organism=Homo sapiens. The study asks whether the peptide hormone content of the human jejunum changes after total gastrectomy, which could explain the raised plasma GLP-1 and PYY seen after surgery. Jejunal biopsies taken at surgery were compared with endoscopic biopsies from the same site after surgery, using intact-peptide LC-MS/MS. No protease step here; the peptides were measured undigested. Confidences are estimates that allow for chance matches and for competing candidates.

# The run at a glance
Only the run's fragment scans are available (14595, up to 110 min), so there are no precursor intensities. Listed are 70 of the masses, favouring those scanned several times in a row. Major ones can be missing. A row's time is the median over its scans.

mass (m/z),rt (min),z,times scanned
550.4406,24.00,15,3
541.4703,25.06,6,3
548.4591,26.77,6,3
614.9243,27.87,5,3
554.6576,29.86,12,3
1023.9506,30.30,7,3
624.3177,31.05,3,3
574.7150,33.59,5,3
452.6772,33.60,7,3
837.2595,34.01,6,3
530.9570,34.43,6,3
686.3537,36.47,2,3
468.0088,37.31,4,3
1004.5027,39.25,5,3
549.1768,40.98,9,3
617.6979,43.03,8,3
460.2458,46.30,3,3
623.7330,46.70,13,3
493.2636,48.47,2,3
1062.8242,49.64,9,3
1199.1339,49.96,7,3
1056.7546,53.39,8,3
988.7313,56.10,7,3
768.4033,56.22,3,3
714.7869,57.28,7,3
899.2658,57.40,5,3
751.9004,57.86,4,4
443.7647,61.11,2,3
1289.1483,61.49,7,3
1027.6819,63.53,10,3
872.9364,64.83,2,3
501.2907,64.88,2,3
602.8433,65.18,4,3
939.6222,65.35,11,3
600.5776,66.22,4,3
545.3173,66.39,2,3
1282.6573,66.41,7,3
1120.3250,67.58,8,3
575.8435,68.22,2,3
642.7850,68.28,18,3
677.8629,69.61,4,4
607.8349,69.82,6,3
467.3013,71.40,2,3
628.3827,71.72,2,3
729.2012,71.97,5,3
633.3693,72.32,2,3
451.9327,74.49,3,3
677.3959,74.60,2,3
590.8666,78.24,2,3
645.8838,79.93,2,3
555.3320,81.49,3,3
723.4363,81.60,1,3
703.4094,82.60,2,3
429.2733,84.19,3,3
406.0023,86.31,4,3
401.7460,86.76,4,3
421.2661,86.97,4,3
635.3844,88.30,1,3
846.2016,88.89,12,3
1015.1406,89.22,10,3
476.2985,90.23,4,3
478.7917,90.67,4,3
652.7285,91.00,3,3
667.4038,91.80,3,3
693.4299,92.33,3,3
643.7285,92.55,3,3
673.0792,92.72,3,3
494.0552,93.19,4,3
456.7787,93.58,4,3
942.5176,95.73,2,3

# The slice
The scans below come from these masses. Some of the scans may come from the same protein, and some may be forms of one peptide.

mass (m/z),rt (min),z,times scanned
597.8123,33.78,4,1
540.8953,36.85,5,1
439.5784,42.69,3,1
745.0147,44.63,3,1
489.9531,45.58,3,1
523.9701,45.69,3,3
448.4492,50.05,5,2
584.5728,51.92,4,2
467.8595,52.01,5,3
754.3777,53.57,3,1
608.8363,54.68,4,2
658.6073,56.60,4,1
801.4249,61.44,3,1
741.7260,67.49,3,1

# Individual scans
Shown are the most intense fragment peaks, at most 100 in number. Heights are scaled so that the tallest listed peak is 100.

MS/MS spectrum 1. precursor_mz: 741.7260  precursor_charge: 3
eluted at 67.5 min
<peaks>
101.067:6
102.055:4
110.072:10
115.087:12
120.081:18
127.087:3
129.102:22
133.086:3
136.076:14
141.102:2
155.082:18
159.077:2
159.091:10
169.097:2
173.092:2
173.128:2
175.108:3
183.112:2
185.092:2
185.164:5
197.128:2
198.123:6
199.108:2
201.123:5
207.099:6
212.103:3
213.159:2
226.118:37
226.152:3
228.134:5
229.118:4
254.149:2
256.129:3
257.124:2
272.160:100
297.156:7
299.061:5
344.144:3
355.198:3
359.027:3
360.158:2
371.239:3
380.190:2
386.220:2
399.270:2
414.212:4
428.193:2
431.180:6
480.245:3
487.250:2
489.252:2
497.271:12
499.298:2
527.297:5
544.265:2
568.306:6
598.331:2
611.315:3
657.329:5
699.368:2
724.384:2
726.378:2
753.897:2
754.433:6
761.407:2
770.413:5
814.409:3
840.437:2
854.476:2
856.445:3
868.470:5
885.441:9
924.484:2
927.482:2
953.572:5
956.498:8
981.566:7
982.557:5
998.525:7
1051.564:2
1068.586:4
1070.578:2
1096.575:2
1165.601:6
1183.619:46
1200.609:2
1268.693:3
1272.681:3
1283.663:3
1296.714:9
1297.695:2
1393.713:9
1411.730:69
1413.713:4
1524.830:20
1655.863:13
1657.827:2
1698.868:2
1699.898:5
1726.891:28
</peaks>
Ion assignments: y2 = 175.108, y3 = 272.160, y5 = 497.271, y6 = 568.306, y18^2 = 998.525, b3 = 228.134, b4 = 414.212, b5 = 527.297, b6 = 598.331, b7 = 754.433, b8 = 868.470, b9 = 981.566, b10 = 1068.586, b11 = 1183.619, b12 = 1296.714, b13 = 1411.730, b14 = 1524.830, b15 = 1655.863, b16 = 1726.891, y3-H2O = 254.149, y5-NH3 = 480.245, b10-NH3 = 1051.564, b11-H2O = 1165.601, b13-H2O = 1393.713, b14-H2O^2 = 753.897, a4 = 386.220, a5 = 499.298, a9 = 953.572, internal-PG-CO = 127.087, internal-AP-CO = 141.102, internal-PG = 155.082, internal-AP = 169.097, internal-LS-CO = 173.128, internal-LS-H2O = 183.112, internal-PQ-CO = 198.123, internal-LS = 201.123, internal-PQ = 226.118, internal-DI = 229.118, internal-APQ = 297.156, internal-DID = 344.144, internal-DLM = 360.158, internal-PQPG = 380.190, internal-MAPQ = 428.193, internal-SDID = 431.180, imm. W = 159.091
Candidates:
  AGVWLARNLSDIDLMAPQPGV 0.99
Protein: Mitochondrial import receptor subunit TOM6 homolog (TOMM6, Q96B49)

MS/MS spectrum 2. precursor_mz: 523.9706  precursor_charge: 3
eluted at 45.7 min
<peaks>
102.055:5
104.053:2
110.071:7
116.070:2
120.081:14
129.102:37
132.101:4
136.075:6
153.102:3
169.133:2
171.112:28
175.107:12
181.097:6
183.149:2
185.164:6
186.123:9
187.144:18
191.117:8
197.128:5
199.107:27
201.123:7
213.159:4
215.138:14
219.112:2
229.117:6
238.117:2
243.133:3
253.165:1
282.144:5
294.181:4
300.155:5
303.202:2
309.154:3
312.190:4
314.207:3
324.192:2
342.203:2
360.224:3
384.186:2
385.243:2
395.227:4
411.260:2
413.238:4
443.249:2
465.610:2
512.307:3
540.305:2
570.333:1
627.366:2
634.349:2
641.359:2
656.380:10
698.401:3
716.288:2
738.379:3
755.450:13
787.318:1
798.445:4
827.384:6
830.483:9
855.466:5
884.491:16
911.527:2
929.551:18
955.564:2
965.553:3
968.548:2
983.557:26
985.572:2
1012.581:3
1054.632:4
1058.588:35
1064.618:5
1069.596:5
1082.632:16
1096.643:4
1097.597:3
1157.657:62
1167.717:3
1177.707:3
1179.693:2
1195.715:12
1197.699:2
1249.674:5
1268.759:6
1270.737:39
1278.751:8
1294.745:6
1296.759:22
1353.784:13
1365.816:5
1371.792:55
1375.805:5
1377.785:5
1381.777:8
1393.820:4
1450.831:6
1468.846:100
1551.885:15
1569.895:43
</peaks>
Ion assignments: y2 = 175.107, y3 = 303.202, y4 = 360.224, y6^2 = 294.181, y8 = 830.483, y9 = 929.551, y10 = 1058.588, y11 = 1157.657, y12 = 1270.737, y13 = 1371.792, y14 = 1468.846, b2 = 199.107, b3 = 300.155, b4 = 413.238, b5 = 512.307, b9 = 983.557, b10 = 1097.597, b12^2 = 634.349, b13^2 = 698.401, y12-NH3^2 = 627.366, y13-H2O = 1353.784, y14-H2O = 1450.831, b2-H2O = 181.097, b3-H2O = 282.144, b4-H2O = 395.227, b13-H2O = 1377.785, a2 = 171.112, a4 = 385.243, a10 = 1069.596, precursor = 1569.895, internal-LV-CO = 185.164, internal-GK = 186.123, internal-TL-CO = 187.144, internal-TL-H2O = 197.128, internal-VE-CO = 201.123, internal-LV = 213.159, internal-TL = 215.138, internal-VE = 229.117, internal-PTL = 312.190, internal-TLV = 314.207, internal-LVE-H2O = 324.192, internal-LVE = 342.203, internal-PTLV = 411.260, internal-TLVE = 443.249, internal-PTLVE = 540.305, imm. E = 102.055
Candidates:
  TPTLVEVSRNLGKVG 0.99
Protein: Albumin (ALB, P02768)

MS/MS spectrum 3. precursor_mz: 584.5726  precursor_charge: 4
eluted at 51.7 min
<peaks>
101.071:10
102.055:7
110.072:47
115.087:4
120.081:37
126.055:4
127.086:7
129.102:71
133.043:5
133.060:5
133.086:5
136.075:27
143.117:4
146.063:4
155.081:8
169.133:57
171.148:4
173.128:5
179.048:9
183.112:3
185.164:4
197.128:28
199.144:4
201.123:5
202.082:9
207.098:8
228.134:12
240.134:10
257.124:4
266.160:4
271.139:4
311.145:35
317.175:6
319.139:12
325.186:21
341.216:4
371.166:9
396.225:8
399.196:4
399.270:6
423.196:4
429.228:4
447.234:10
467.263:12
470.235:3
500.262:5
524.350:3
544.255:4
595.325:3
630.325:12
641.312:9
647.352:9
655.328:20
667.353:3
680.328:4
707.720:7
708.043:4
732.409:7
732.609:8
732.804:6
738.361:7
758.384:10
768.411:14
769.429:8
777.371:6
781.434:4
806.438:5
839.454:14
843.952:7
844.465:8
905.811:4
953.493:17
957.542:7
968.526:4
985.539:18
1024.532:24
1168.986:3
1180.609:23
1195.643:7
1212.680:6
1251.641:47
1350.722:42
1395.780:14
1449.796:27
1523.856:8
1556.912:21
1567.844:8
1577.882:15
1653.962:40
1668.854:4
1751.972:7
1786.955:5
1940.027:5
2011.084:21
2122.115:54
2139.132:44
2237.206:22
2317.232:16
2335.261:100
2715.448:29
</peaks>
Ion assignments: y2 = 319.139, y3 = 447.234, y5 = 655.328, y6 = 768.411, y7 = 839.454, y8 = 953.493, y9 = 1024.532, y11 = 1180.609, y12 = 1251.641, y13 = 1350.722, y14 = 1449.796, y15 = 1577.882, y18 = 1940.027, y18^3 = 647.352, y19 = 2011.084, y20 = 2139.132, b2 = 197.128, b3 = 325.186, b4 = 396.225, b5 = 467.263, b6 = 630.325, b7 = 758.384, b9 = 985.539, b12 = 1212.680, b16 = 1567.844, b18 = 1751.972, y13-NH3^2 = 667.353, y20-NH3 = 2122.115, b9-NH3 = 968.526, b12-NH3 = 1195.643, a2 = 169.133, precursor = 2335.261, internal-VV-CO = 171.148, internal-VV = 199.144, internal-VQ = 228.134, internal-ANA = 257.124, internal-HK = 266.160, internal-QAA = 271.139, internal-AHKY = 500.262, imm. Q = 101.071, imm. H = 110.072, imm. Y = 136.075
Candidates:
  PVQAAYQKVVAGVANALAHKYH 0.99
Protein: Hemoglobin subunit beta (HBB, P68871) (or a close relative)

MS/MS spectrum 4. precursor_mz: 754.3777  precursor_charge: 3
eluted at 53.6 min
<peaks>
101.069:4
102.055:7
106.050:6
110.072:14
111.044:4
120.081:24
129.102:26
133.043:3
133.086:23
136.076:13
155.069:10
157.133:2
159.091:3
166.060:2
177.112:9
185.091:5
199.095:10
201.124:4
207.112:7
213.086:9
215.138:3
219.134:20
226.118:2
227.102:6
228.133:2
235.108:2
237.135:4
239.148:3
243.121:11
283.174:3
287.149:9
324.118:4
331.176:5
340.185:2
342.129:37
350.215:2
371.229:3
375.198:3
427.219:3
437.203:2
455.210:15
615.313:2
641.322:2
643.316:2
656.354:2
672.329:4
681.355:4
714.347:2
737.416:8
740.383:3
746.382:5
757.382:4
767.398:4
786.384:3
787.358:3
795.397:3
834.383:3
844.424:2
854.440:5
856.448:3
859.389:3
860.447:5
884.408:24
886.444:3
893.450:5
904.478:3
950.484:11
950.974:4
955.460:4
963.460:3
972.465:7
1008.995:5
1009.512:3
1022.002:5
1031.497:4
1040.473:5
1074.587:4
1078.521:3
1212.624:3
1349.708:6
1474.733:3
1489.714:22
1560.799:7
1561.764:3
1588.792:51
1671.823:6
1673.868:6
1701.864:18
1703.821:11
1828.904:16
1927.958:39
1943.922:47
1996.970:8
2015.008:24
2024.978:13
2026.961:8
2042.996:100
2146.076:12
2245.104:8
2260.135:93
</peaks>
Ion assignments: y1 = 106.050, y2 = 219.134, y8 = 860.447, y10 = 1074.587, y19 = 2146.076, b2 = 213.086, b3 = 342.129, b4 = 455.210, b7 = 795.397, b9 = 1040.473, b14 = 1671.823, b17 = 1943.922, b17^2 = 972.465, b18 = 2042.996, b18^2 = 1022.002, y2-H2O = 201.124, b3-H2O = 324.118, b4-H2O = 437.203, b17-H2O^2 = 963.460, b18-H2O = 2024.978, a2 = 185.091, a4 = 427.219, a7 = 767.398, a18 = 2015.008, internal-PEL = 340.185, internal-TGVI = 371.229, imm. E = 102.055, imm. F = 120.081
Candidates:
  DPELPDKNMFTINRNTGVIS 0.99
Protein: Cadherin-1 (CDH1, P12830)

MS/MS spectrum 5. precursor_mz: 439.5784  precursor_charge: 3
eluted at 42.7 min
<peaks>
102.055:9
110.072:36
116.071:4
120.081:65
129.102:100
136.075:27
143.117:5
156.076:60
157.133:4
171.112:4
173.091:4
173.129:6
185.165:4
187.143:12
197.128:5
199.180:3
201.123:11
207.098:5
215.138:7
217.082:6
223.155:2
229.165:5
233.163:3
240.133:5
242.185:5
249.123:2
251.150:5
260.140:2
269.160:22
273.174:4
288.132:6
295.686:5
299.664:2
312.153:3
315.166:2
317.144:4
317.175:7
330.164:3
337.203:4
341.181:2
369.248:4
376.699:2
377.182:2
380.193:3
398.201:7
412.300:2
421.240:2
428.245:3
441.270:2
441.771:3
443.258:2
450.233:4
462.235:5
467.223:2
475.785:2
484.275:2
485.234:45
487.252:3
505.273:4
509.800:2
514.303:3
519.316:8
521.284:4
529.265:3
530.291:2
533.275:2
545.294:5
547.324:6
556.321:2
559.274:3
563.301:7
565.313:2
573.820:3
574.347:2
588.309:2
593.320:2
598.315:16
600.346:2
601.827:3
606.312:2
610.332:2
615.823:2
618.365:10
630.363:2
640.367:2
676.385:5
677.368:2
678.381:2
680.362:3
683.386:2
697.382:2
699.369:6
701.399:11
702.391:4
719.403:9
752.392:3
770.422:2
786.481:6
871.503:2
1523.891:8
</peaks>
Ion assignments: y1 = 156.076, y2 = 269.160, y3 = 398.201, y4 = 485.234, y5 = 598.315, y5^2 = 299.664, y6 = 699.369, b2 = 242.185, b5 = 547.324, b6 = 618.365, b7 = 719.403, y2-H2O = 251.150, y3-H2O = 380.193, y4-H2O = 467.223, y6-H2O^2 = 341.181, y7-H2O = 752.392, y7-H2O^2 = 376.699, y8-H2O^2 = 450.233, y10-H2O^2 = 529.265, y11-H2O^2 = 593.320, b5-NH3 = 530.291, b6-H2O = 600.346, b7-H2O = 701.399, b7-NH3 = 702.391, internal-AT = 173.091, internal-LS-CO = 173.129, internal-TL-CO = 187.143, internal-TL-H2O = 197.128, internal-LS = 201.123, internal-TL = 215.138, internal-SE = 217.082, internal-TF = 249.123, internal-LSE-H2O = 312.153, internal-LSE = 330.164, internal-GTFA = 377.182, imm. E = 102.055, imm. H = 110.072, imm. F = 120.081
Candidates:
  LKGTFATLSELH 0.98
Protein: Hemoglobin subunit beta (HBB, P68871) (or a close relative)

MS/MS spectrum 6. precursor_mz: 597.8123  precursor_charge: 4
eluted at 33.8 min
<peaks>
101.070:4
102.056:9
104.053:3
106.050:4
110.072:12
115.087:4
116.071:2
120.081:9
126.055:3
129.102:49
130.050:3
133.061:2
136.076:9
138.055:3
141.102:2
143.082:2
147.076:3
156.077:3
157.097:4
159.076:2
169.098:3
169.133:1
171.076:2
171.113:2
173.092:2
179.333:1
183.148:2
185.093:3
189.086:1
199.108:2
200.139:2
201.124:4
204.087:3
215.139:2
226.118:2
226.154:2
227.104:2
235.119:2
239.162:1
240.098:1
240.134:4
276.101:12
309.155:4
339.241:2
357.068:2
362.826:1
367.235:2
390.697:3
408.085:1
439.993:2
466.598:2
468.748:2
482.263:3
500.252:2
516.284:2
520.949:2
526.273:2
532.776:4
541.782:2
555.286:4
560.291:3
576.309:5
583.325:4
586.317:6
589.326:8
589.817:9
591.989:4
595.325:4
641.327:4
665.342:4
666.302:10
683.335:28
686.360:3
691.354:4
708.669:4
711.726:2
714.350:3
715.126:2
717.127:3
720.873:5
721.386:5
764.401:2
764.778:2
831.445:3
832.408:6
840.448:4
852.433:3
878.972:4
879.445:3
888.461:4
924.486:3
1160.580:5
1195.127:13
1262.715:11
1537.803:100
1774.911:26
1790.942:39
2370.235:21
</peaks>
Ion assignments: y2 = 276.101, y12^2 = 720.873, y13 = 1537.803, y21^3 = 764.401, b4 = 367.235, b5 = 482.263, b7 = 683.335, b17 = 1774.911, y4-NH3 = 500.252, b7-NH3 = 666.302, b17-NH3^2 = 879.445, a4 = 339.241, imm. Q = 101.070, imm. E = 102.056
Candidates:
  PGLVDSNPAPPESQEKKPLKPC(+57.02) 0.85
Protein: Cytochrome c oxidase copper chaperone (COX17, Q14061)

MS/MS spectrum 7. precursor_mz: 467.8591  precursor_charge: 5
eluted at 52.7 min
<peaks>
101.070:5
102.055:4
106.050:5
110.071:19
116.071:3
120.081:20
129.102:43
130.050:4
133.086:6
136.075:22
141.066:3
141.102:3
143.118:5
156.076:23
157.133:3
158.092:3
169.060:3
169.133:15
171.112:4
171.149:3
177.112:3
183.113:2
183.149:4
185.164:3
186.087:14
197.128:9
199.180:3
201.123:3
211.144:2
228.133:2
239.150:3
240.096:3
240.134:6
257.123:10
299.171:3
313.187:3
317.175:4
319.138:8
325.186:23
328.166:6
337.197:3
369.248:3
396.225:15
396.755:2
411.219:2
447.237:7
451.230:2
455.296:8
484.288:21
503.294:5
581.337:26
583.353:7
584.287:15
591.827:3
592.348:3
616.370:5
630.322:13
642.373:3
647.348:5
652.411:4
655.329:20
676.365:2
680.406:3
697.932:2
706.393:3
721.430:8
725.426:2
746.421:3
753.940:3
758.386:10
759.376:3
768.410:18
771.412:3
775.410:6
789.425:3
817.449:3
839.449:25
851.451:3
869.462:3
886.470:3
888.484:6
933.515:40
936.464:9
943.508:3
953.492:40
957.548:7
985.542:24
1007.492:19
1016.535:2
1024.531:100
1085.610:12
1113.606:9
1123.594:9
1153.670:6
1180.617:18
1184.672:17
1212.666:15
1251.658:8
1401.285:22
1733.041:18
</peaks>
Same neutral mass as scan 3, at another charge. The peaks in common include that scan's y5, y6, y7, y8, y9, y11, y12 and y18^3.
Ion assignments: y1 = 156.076, y2 = 319.138, y3 = 447.237, y4 = 584.287, y5 = 655.329, y5^2 = 328.166, y6 = 768.410, y7 = 839.449, y8 = 953.492, y9 = 1024.531, y10 = 1123.594, y11 = 1180.617, y12 = 1251.658, y18^3 = 647.348, b2 = 197.128, b3 = 325.186, b4 = 396.225, b6 = 630.322, b7 = 758.386, b8 = 886.470, b9 = 985.542, b12 = 1212.666, y8-NH3 = 936.464, y9-NH3 = 1007.492, a2 = 169.133, a9 = 957.548, a12 = 1184.672, internal-VA-CO = 143.118, internal-AN-CO = 158.092, internal-VA = 171.112, internal-AN = 186.087, internal-VQ = 228.133, internal-ANA = 257.123, internal-VQA = 299.171, internal-AHK = 337.197, internal-QKVV = 455.296, imm. Q = 101.070, imm. H = 110.071, imm. Y = 136.075
Candidates:
  PVQAAYQKVVAGVANALAHKYH 0.99
Protein: Hemoglobin subunit beta (HBB, P68871) (or a close relative)

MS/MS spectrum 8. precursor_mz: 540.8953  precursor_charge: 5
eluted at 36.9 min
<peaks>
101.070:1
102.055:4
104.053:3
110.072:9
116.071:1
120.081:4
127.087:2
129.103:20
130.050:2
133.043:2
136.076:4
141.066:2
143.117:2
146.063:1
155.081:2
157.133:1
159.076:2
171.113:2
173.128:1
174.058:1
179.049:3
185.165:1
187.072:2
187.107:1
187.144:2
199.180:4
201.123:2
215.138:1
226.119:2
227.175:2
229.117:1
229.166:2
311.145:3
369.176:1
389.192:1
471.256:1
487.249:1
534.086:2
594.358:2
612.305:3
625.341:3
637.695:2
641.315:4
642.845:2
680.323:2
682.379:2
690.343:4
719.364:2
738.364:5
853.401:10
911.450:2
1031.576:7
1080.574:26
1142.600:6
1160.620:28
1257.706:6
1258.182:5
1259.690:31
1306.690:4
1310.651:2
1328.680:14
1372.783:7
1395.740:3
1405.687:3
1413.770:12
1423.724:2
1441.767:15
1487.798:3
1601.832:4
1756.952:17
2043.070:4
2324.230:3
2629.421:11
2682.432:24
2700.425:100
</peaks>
Ion assignments: y1 = 179.049, y5 = 719.364, y8 = 1031.576, y9 = 1160.620, y10 = 1259.690, y11 = 1372.783, y12 = 1487.798, y13 = 1601.832, y21^2 = 1257.706, y22 = 2629.421, b2 = 187.072, b12 = 1328.680, b13 = 1441.767, y9-H2O = 1142.600, y22-NH3^2 = 1306.690, b6-NH3 = 641.315, b12-H2O = 1310.651, a2 = 159.076, a13 = 1413.770, internal-LKND = 471.256, imm. Q = 101.070, imm. E = 102.055, imm. C(cam) = 133.043
Candidates:
  ADKSKQEALKNDLVEALKRKQQC(+57.02) 0.99
Protein: F-actin-capping protein subunit beta (CAPZB, P47756)

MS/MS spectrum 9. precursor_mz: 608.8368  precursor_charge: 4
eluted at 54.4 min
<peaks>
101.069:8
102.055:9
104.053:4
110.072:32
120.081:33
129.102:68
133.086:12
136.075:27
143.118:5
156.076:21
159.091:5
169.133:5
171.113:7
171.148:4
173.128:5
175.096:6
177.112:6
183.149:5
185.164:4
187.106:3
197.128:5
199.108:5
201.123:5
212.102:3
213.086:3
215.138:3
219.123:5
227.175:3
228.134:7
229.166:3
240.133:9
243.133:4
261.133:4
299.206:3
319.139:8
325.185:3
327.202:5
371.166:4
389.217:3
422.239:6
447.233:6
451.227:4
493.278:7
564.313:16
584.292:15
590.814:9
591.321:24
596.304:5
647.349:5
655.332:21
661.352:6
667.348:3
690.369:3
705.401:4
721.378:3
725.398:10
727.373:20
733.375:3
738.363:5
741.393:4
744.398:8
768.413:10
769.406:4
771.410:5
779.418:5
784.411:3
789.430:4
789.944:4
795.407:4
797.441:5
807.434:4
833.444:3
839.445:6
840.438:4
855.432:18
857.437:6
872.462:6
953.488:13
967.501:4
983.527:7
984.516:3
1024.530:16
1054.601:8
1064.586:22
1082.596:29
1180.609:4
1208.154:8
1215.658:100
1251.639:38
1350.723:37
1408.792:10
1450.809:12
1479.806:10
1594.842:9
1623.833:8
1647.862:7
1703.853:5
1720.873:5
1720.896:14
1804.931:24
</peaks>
Compared with scan 3, this peptide measures about 97.06 Da heavier. The peaks in common include scan 3's y6, y7, y8, y9, y11, y12, y13 and y18^3. Shifted by that mass: scan 3's b3 to 422.239 (b4 here), b4 to 493.278 (b5 here), b5 to 564.313 (b6 here), b6 to 727.373 (b7 here), b7 to 855.432 (b8 here).
Ion assignments: y1 = 156.076, y2 = 319.139, y3 = 447.233, y4 = 584.292, y5 = 655.332, y6 = 768.413, y7 = 839.445, y8 = 953.488, y9 = 1024.530, y11 = 1180.609, y11^2 = 590.814, y12 = 1251.639, y13 = 1350.723, y14^2 = 725.398, y18^3 = 647.349, b4 = 422.239, b5 = 493.278, b6 = 564.313, b7 = 727.373, b8 = 855.432, b9 = 983.527, b10 = 1082.596, b14 = 1408.792, b16^2 = 797.441, b21^3 = 705.401, y13-NH3^2 = 667.348, b10-H2O = 1064.586, b17-NH3 = 1647.862, a10 = 1054.601, internal-VA-CO = 143.118, internal-PV-CO = 169.133, internal-VA = 171.113, internal-PV = 197.128, internal-VQ = 228.134, internal-PVQ = 325.185, internal-VVAG = 327.202, imm. Q = 101.069, imm. H = 110.072, imm. Y = 136.075
Candidates:
  PPVQAAYQKVVAGVANALAHKYH 0.99
Protein: Hemoglobin subunit beta (HBB, P68871) (or a close relative)

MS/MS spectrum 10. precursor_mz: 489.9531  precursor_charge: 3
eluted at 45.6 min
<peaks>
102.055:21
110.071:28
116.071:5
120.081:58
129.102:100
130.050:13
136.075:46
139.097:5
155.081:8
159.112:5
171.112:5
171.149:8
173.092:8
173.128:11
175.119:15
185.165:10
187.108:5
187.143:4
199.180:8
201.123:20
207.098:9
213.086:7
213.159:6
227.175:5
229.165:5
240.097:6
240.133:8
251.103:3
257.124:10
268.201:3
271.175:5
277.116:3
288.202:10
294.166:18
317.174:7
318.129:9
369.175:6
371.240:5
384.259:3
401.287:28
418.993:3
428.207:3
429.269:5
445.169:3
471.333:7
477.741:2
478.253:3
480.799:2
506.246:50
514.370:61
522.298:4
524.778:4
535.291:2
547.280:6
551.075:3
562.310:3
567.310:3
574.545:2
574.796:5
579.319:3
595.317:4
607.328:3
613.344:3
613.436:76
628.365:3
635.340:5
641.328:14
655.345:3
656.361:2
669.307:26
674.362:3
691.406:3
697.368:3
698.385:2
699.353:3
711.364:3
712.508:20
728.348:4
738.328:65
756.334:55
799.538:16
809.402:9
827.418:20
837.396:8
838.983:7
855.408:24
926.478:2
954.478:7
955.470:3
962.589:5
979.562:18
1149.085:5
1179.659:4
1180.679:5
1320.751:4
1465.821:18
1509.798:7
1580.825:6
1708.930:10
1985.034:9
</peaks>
Ion assignments: y1 = 175.119, y2 = 288.202, y3 = 401.287, y4 = 514.370, y5 = 613.436, y6 = 712.508, y7 = 799.538, b2 = 294.166, b4 = 506.246, b5 = 669.307, b6 = 756.334, b7 = 855.408, b7^2 = 428.207, b8 = 954.478, b8^2 = 477.741, y2-NH3 = 271.175, y3-NH3 = 384.259, b3-H2O^2 = 187.108, b6-H2O = 738.328, b7-H2O = 837.396, a4 = 478.253, a6 = 728.348, a7 = 827.418, a8 = 926.478, internal-VL-CO = 185.165, internal-LL-CO = 199.180, internal-PD = 213.086, internal-VL = 213.159, internal-LL = 227.175, internal-YS = 251.103, imm. H = 110.071, imm. Y = 136.075
Candidates:
  RHPDYSVVLLLR 0.99
Protein: Albumin (ALB, P02768)

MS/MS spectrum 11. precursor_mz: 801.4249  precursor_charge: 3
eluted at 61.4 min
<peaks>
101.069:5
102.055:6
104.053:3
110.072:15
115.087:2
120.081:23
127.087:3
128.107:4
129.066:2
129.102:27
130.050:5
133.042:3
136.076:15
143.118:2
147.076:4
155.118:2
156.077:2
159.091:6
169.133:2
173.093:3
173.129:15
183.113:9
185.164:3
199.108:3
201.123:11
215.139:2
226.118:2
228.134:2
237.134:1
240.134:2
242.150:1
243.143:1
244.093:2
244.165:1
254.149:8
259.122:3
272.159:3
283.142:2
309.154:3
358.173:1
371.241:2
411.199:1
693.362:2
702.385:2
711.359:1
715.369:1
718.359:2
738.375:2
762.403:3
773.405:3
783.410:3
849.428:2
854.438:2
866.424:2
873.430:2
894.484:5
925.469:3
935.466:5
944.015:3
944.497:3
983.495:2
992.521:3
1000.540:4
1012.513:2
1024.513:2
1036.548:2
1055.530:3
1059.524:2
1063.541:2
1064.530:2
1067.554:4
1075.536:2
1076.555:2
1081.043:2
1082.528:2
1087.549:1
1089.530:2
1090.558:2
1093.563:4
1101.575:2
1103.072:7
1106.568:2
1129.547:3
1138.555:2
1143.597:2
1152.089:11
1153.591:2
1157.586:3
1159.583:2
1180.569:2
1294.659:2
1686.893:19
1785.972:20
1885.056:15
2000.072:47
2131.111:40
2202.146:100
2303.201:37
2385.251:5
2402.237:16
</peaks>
Ion assignments: y10 = 1055.530, y15 = 1686.893, y16 = 1785.972, y17 = 1885.056, y18 = 2000.072, y18^2 = 1000.540, y19 = 2131.111, y20 = 2202.146, y20^2 = 1101.575, y21 = 2303.201, y21^2 = 1152.089, b2 = 201.123, b3 = 272.159, b10 = 1063.541, y21-NH3^2 = 1143.597, b2-H2O = 183.113, b3-H2O = 254.149, a2 = 173.129, a3 = 244.165, internal-TA = 173.093, internal-TL = 215.139, internal-RTL = 371.241, imm. Q = 101.069, imm. M = 104.053, imm. F = 120.081, imm. Y = 136.076
Candidates:
  VTAMDVVYALKRQGRTLYGFGG 0.90
Protein: Histone H4 (H4C1, P62805)

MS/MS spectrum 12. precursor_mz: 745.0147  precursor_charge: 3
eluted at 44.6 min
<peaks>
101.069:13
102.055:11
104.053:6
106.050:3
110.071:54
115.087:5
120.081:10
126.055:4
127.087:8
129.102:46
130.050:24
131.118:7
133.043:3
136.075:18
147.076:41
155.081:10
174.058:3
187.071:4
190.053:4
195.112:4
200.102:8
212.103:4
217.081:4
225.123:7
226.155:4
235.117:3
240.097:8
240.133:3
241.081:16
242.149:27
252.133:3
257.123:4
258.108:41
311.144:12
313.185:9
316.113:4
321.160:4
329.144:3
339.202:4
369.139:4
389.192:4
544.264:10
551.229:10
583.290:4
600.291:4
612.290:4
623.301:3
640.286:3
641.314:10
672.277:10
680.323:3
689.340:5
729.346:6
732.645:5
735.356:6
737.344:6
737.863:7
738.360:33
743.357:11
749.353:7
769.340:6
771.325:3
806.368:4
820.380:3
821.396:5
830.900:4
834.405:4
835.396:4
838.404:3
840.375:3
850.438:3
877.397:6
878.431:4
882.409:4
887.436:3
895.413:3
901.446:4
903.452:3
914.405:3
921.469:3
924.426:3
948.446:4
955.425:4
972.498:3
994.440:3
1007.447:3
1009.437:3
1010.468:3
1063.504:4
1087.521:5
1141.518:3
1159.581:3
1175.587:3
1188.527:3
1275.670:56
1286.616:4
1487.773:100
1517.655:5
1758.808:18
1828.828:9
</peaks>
Ion assignments: y1 = 147.076, y11^2 = 612.290, b2 = 242.149, b3 = 313.185, b6 = 672.277, b7 = 769.340, b8 = 882.409, b9 = 1010.468, b16 = 1758.808, y1-NH3 = 130.050, y2-H2O = 258.108, b2-NH3 = 225.123, b10-H2O = 1063.504, internal-AED = 316.113, internal-QAE = 329.144, internal-PLQ = 339.202, imm. Q = 101.069, imm. E = 102.055, imm. Y = 136.075
Candidates:
  LQAEDDPLQAKAYEADAQEQ 0.90
Protein: Defensin-6 (DEFA6, Q01524)

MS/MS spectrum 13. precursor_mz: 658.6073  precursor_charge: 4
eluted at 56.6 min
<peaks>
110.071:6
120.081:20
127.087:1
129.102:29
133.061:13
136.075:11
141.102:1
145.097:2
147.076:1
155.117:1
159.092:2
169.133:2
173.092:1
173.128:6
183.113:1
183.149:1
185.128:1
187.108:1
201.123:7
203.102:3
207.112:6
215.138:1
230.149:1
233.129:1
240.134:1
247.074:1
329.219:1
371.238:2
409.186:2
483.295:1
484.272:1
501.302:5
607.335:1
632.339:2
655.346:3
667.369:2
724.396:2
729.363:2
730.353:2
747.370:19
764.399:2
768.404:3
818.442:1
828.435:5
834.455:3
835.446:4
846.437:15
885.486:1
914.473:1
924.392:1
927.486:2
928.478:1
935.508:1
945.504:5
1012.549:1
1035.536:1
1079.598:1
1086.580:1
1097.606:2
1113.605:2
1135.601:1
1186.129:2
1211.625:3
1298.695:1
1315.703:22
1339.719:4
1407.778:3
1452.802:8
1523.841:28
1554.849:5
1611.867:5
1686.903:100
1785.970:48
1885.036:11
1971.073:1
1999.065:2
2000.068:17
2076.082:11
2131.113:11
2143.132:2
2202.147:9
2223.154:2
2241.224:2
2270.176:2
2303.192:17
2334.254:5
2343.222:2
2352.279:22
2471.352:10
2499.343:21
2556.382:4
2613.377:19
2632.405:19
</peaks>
Against scan 11, the neutral mass is about 229.15 Da heavier. Shared peaks include scan 11's y15, y16, y17, y18, y19, y20 and y21. Moved by the same mass: that scan's b3 to 501.302 (b5 here).
Ion assignments: y2 = 133.061, y11 = 1211.625, y12 = 1339.719, y13 = 1452.802, y14 = 1523.841, y15 = 1686.903, y16 = 1785.970, y17 = 1885.036, y18 = 2000.068, y19 = 2131.113, y20 = 2202.147, y21 = 2303.192, y21^3 = 768.404, b2 = 230.149, b3 = 329.219, b5 = 501.302, b6 = 632.339, b7 = 747.370, b8 = 846.437, b9 = 945.504, b21 = 2352.279, b22 = 2499.343, b23 = 2556.382, y15-NH3^2 = 835.446, b5-H2O = 483.295, b5-NH3 = 484.272, b7-H2O = 729.363, b9-NH3 = 928.478, b21-H2O = 2334.254, a8 = 818.442, a22 = 2471.352, internal-TA-CO = 145.097, internal-TA = 173.092, internal-TV-CO = 173.128, internal-TV-H2O = 183.113, internal-AL = 185.128, internal-TV = 201.123, internal-TL = 215.138, internal-MD = 247.074, internal-RTL = 371.238, imm. F = 120.081, imm. Y = 136.075
Candidates:
  KTVTAMDVVYALKRQGRTLYGFGG 0.99
Protein: Histone H4 (H4C1, P62805)

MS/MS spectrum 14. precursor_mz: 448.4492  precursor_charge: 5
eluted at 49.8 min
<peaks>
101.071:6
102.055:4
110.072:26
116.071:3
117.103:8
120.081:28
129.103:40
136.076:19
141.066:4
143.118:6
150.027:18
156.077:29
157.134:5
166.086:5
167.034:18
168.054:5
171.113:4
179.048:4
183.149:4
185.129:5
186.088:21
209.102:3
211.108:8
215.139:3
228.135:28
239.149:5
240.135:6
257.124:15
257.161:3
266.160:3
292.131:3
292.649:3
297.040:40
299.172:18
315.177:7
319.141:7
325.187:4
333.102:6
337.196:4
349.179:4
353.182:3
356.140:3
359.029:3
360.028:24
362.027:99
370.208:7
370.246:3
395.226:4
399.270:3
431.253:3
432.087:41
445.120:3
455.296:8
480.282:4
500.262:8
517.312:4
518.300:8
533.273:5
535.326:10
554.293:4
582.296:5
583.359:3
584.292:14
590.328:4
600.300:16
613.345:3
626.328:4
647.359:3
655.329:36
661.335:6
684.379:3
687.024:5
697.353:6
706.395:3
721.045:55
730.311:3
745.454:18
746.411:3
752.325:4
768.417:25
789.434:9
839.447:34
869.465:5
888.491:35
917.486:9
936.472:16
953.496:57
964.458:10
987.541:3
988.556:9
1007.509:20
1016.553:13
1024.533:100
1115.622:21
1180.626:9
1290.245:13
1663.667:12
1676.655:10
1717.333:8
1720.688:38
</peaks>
Relative to scan 7, the neutral mass is about 97.05 Da lighter. The peaks in common include that scan's y4, y5, y6, y7, y8, y9, y11 and y18^3. Moved by the same mass: that scan's b3 to 228.135 (b2 here), b4 to 299.172 (b3 here), b6 to 533.273 (b5 here), b7 to 661.335 (b6 here), b8 to 789.434 (b7 here).
Ion assignments: y1 = 156.077, y2 = 319.141, y4 = 584.292, y4^2 = 292.649, y5 = 655.329, y6 = 768.417, y7 = 839.447, y8 = 953.496, y9 = 1024.533, y11 = 1180.626, y12^2 = 626.328, y18^3 = 647.359, b2 = 228.135, b3 = 299.172, b4 = 370.208, b5 = 533.273, b6 = 661.335, b7 = 789.434, b8 = 888.491, b11 = 1115.622, y8-NH3 = 936.472, y9-NH3 = 1007.509, y11-NH3^2 = 582.296, b2-NH3 = 211.108, b4-NH3 = 353.182, internal-VA-CO = 143.118, internal-AL-CO = 157.134, internal-VA = 171.113, internal-AL = 185.129, internal-AN = 186.088, internal-AH = 209.102, internal-ANA = 257.124, internal-QK = 257.161, internal-HK = 266.160, internal-YQ = 292.131, internal-AHK = 337.196, internal-QKVV = 455.296, internal-AHKY = 500.262, imm. Q = 101.071, imm. H = 110.072, imm. Y = 136.076
Candidates:
  VQAAYQKVVAGVANALAHKYH 0.99
Protein: Hemoglobin subunit beta (HBB, P68871) (or a close relative)

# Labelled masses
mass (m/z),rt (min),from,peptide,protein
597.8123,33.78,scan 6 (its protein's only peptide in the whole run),PGLVDSNPAPPESQEKKPLKPC(+57.02),COX17 (rests on one peptide)
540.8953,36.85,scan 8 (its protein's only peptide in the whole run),ADKSKQEALKNDLVEALKRKQQC(+57.02),CAPZB (rests on one peptide)
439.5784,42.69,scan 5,LKGTFATLSELH,HBB (or a close relative)
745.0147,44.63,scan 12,LQAEDDPLQAKAYEADAQEQ,DEFA6
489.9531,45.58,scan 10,RHPDYSVVLLLR,ALB
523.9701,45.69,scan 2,TPTLVEVSRNLGKVG,ALB
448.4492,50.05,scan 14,VQAAYQKVVAGVANALAHKYH,HBB (or a close relative)
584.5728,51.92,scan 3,PVQAAYQKVVAGVANALAHKYH,HBB (or a close relative)
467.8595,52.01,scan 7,PVQAAYQKVVAGVANALAHKYH,HBB (or a close relative)
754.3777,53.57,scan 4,DPELPDKNMFTINRNTGVIS,CDH1
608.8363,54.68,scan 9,PPVQAAYQKVVAGVANALAHKYH,HBB (or a close relative)
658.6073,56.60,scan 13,KTVTAMDVVYALKRQGRTLYGFGG,H4C1
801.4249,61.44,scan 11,VTAMDVVYALKRQGRTLYGFGG,H4C1
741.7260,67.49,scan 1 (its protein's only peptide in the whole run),AGVWLARNLSDIDLMAPQPGV,TOMM6 (rests on one peptide)

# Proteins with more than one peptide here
- Scans 2 and 10: 2 peptides of Albumin (ALB, P02768). These scans cover residues 361-372 and 444-458 of its 609 residues.
- Scans 3, 5, 7, 9 and 14: 4 peptides of Hemoglobin subunit beta (HBB, P68871). These scans cover residues 82-93 and 125-147 of its 147 residues.
- Scans 11 and 13: 2 peptides of Histone H4 (H4C1, P62805). These scans cover residues 80-103 of its 103 residues.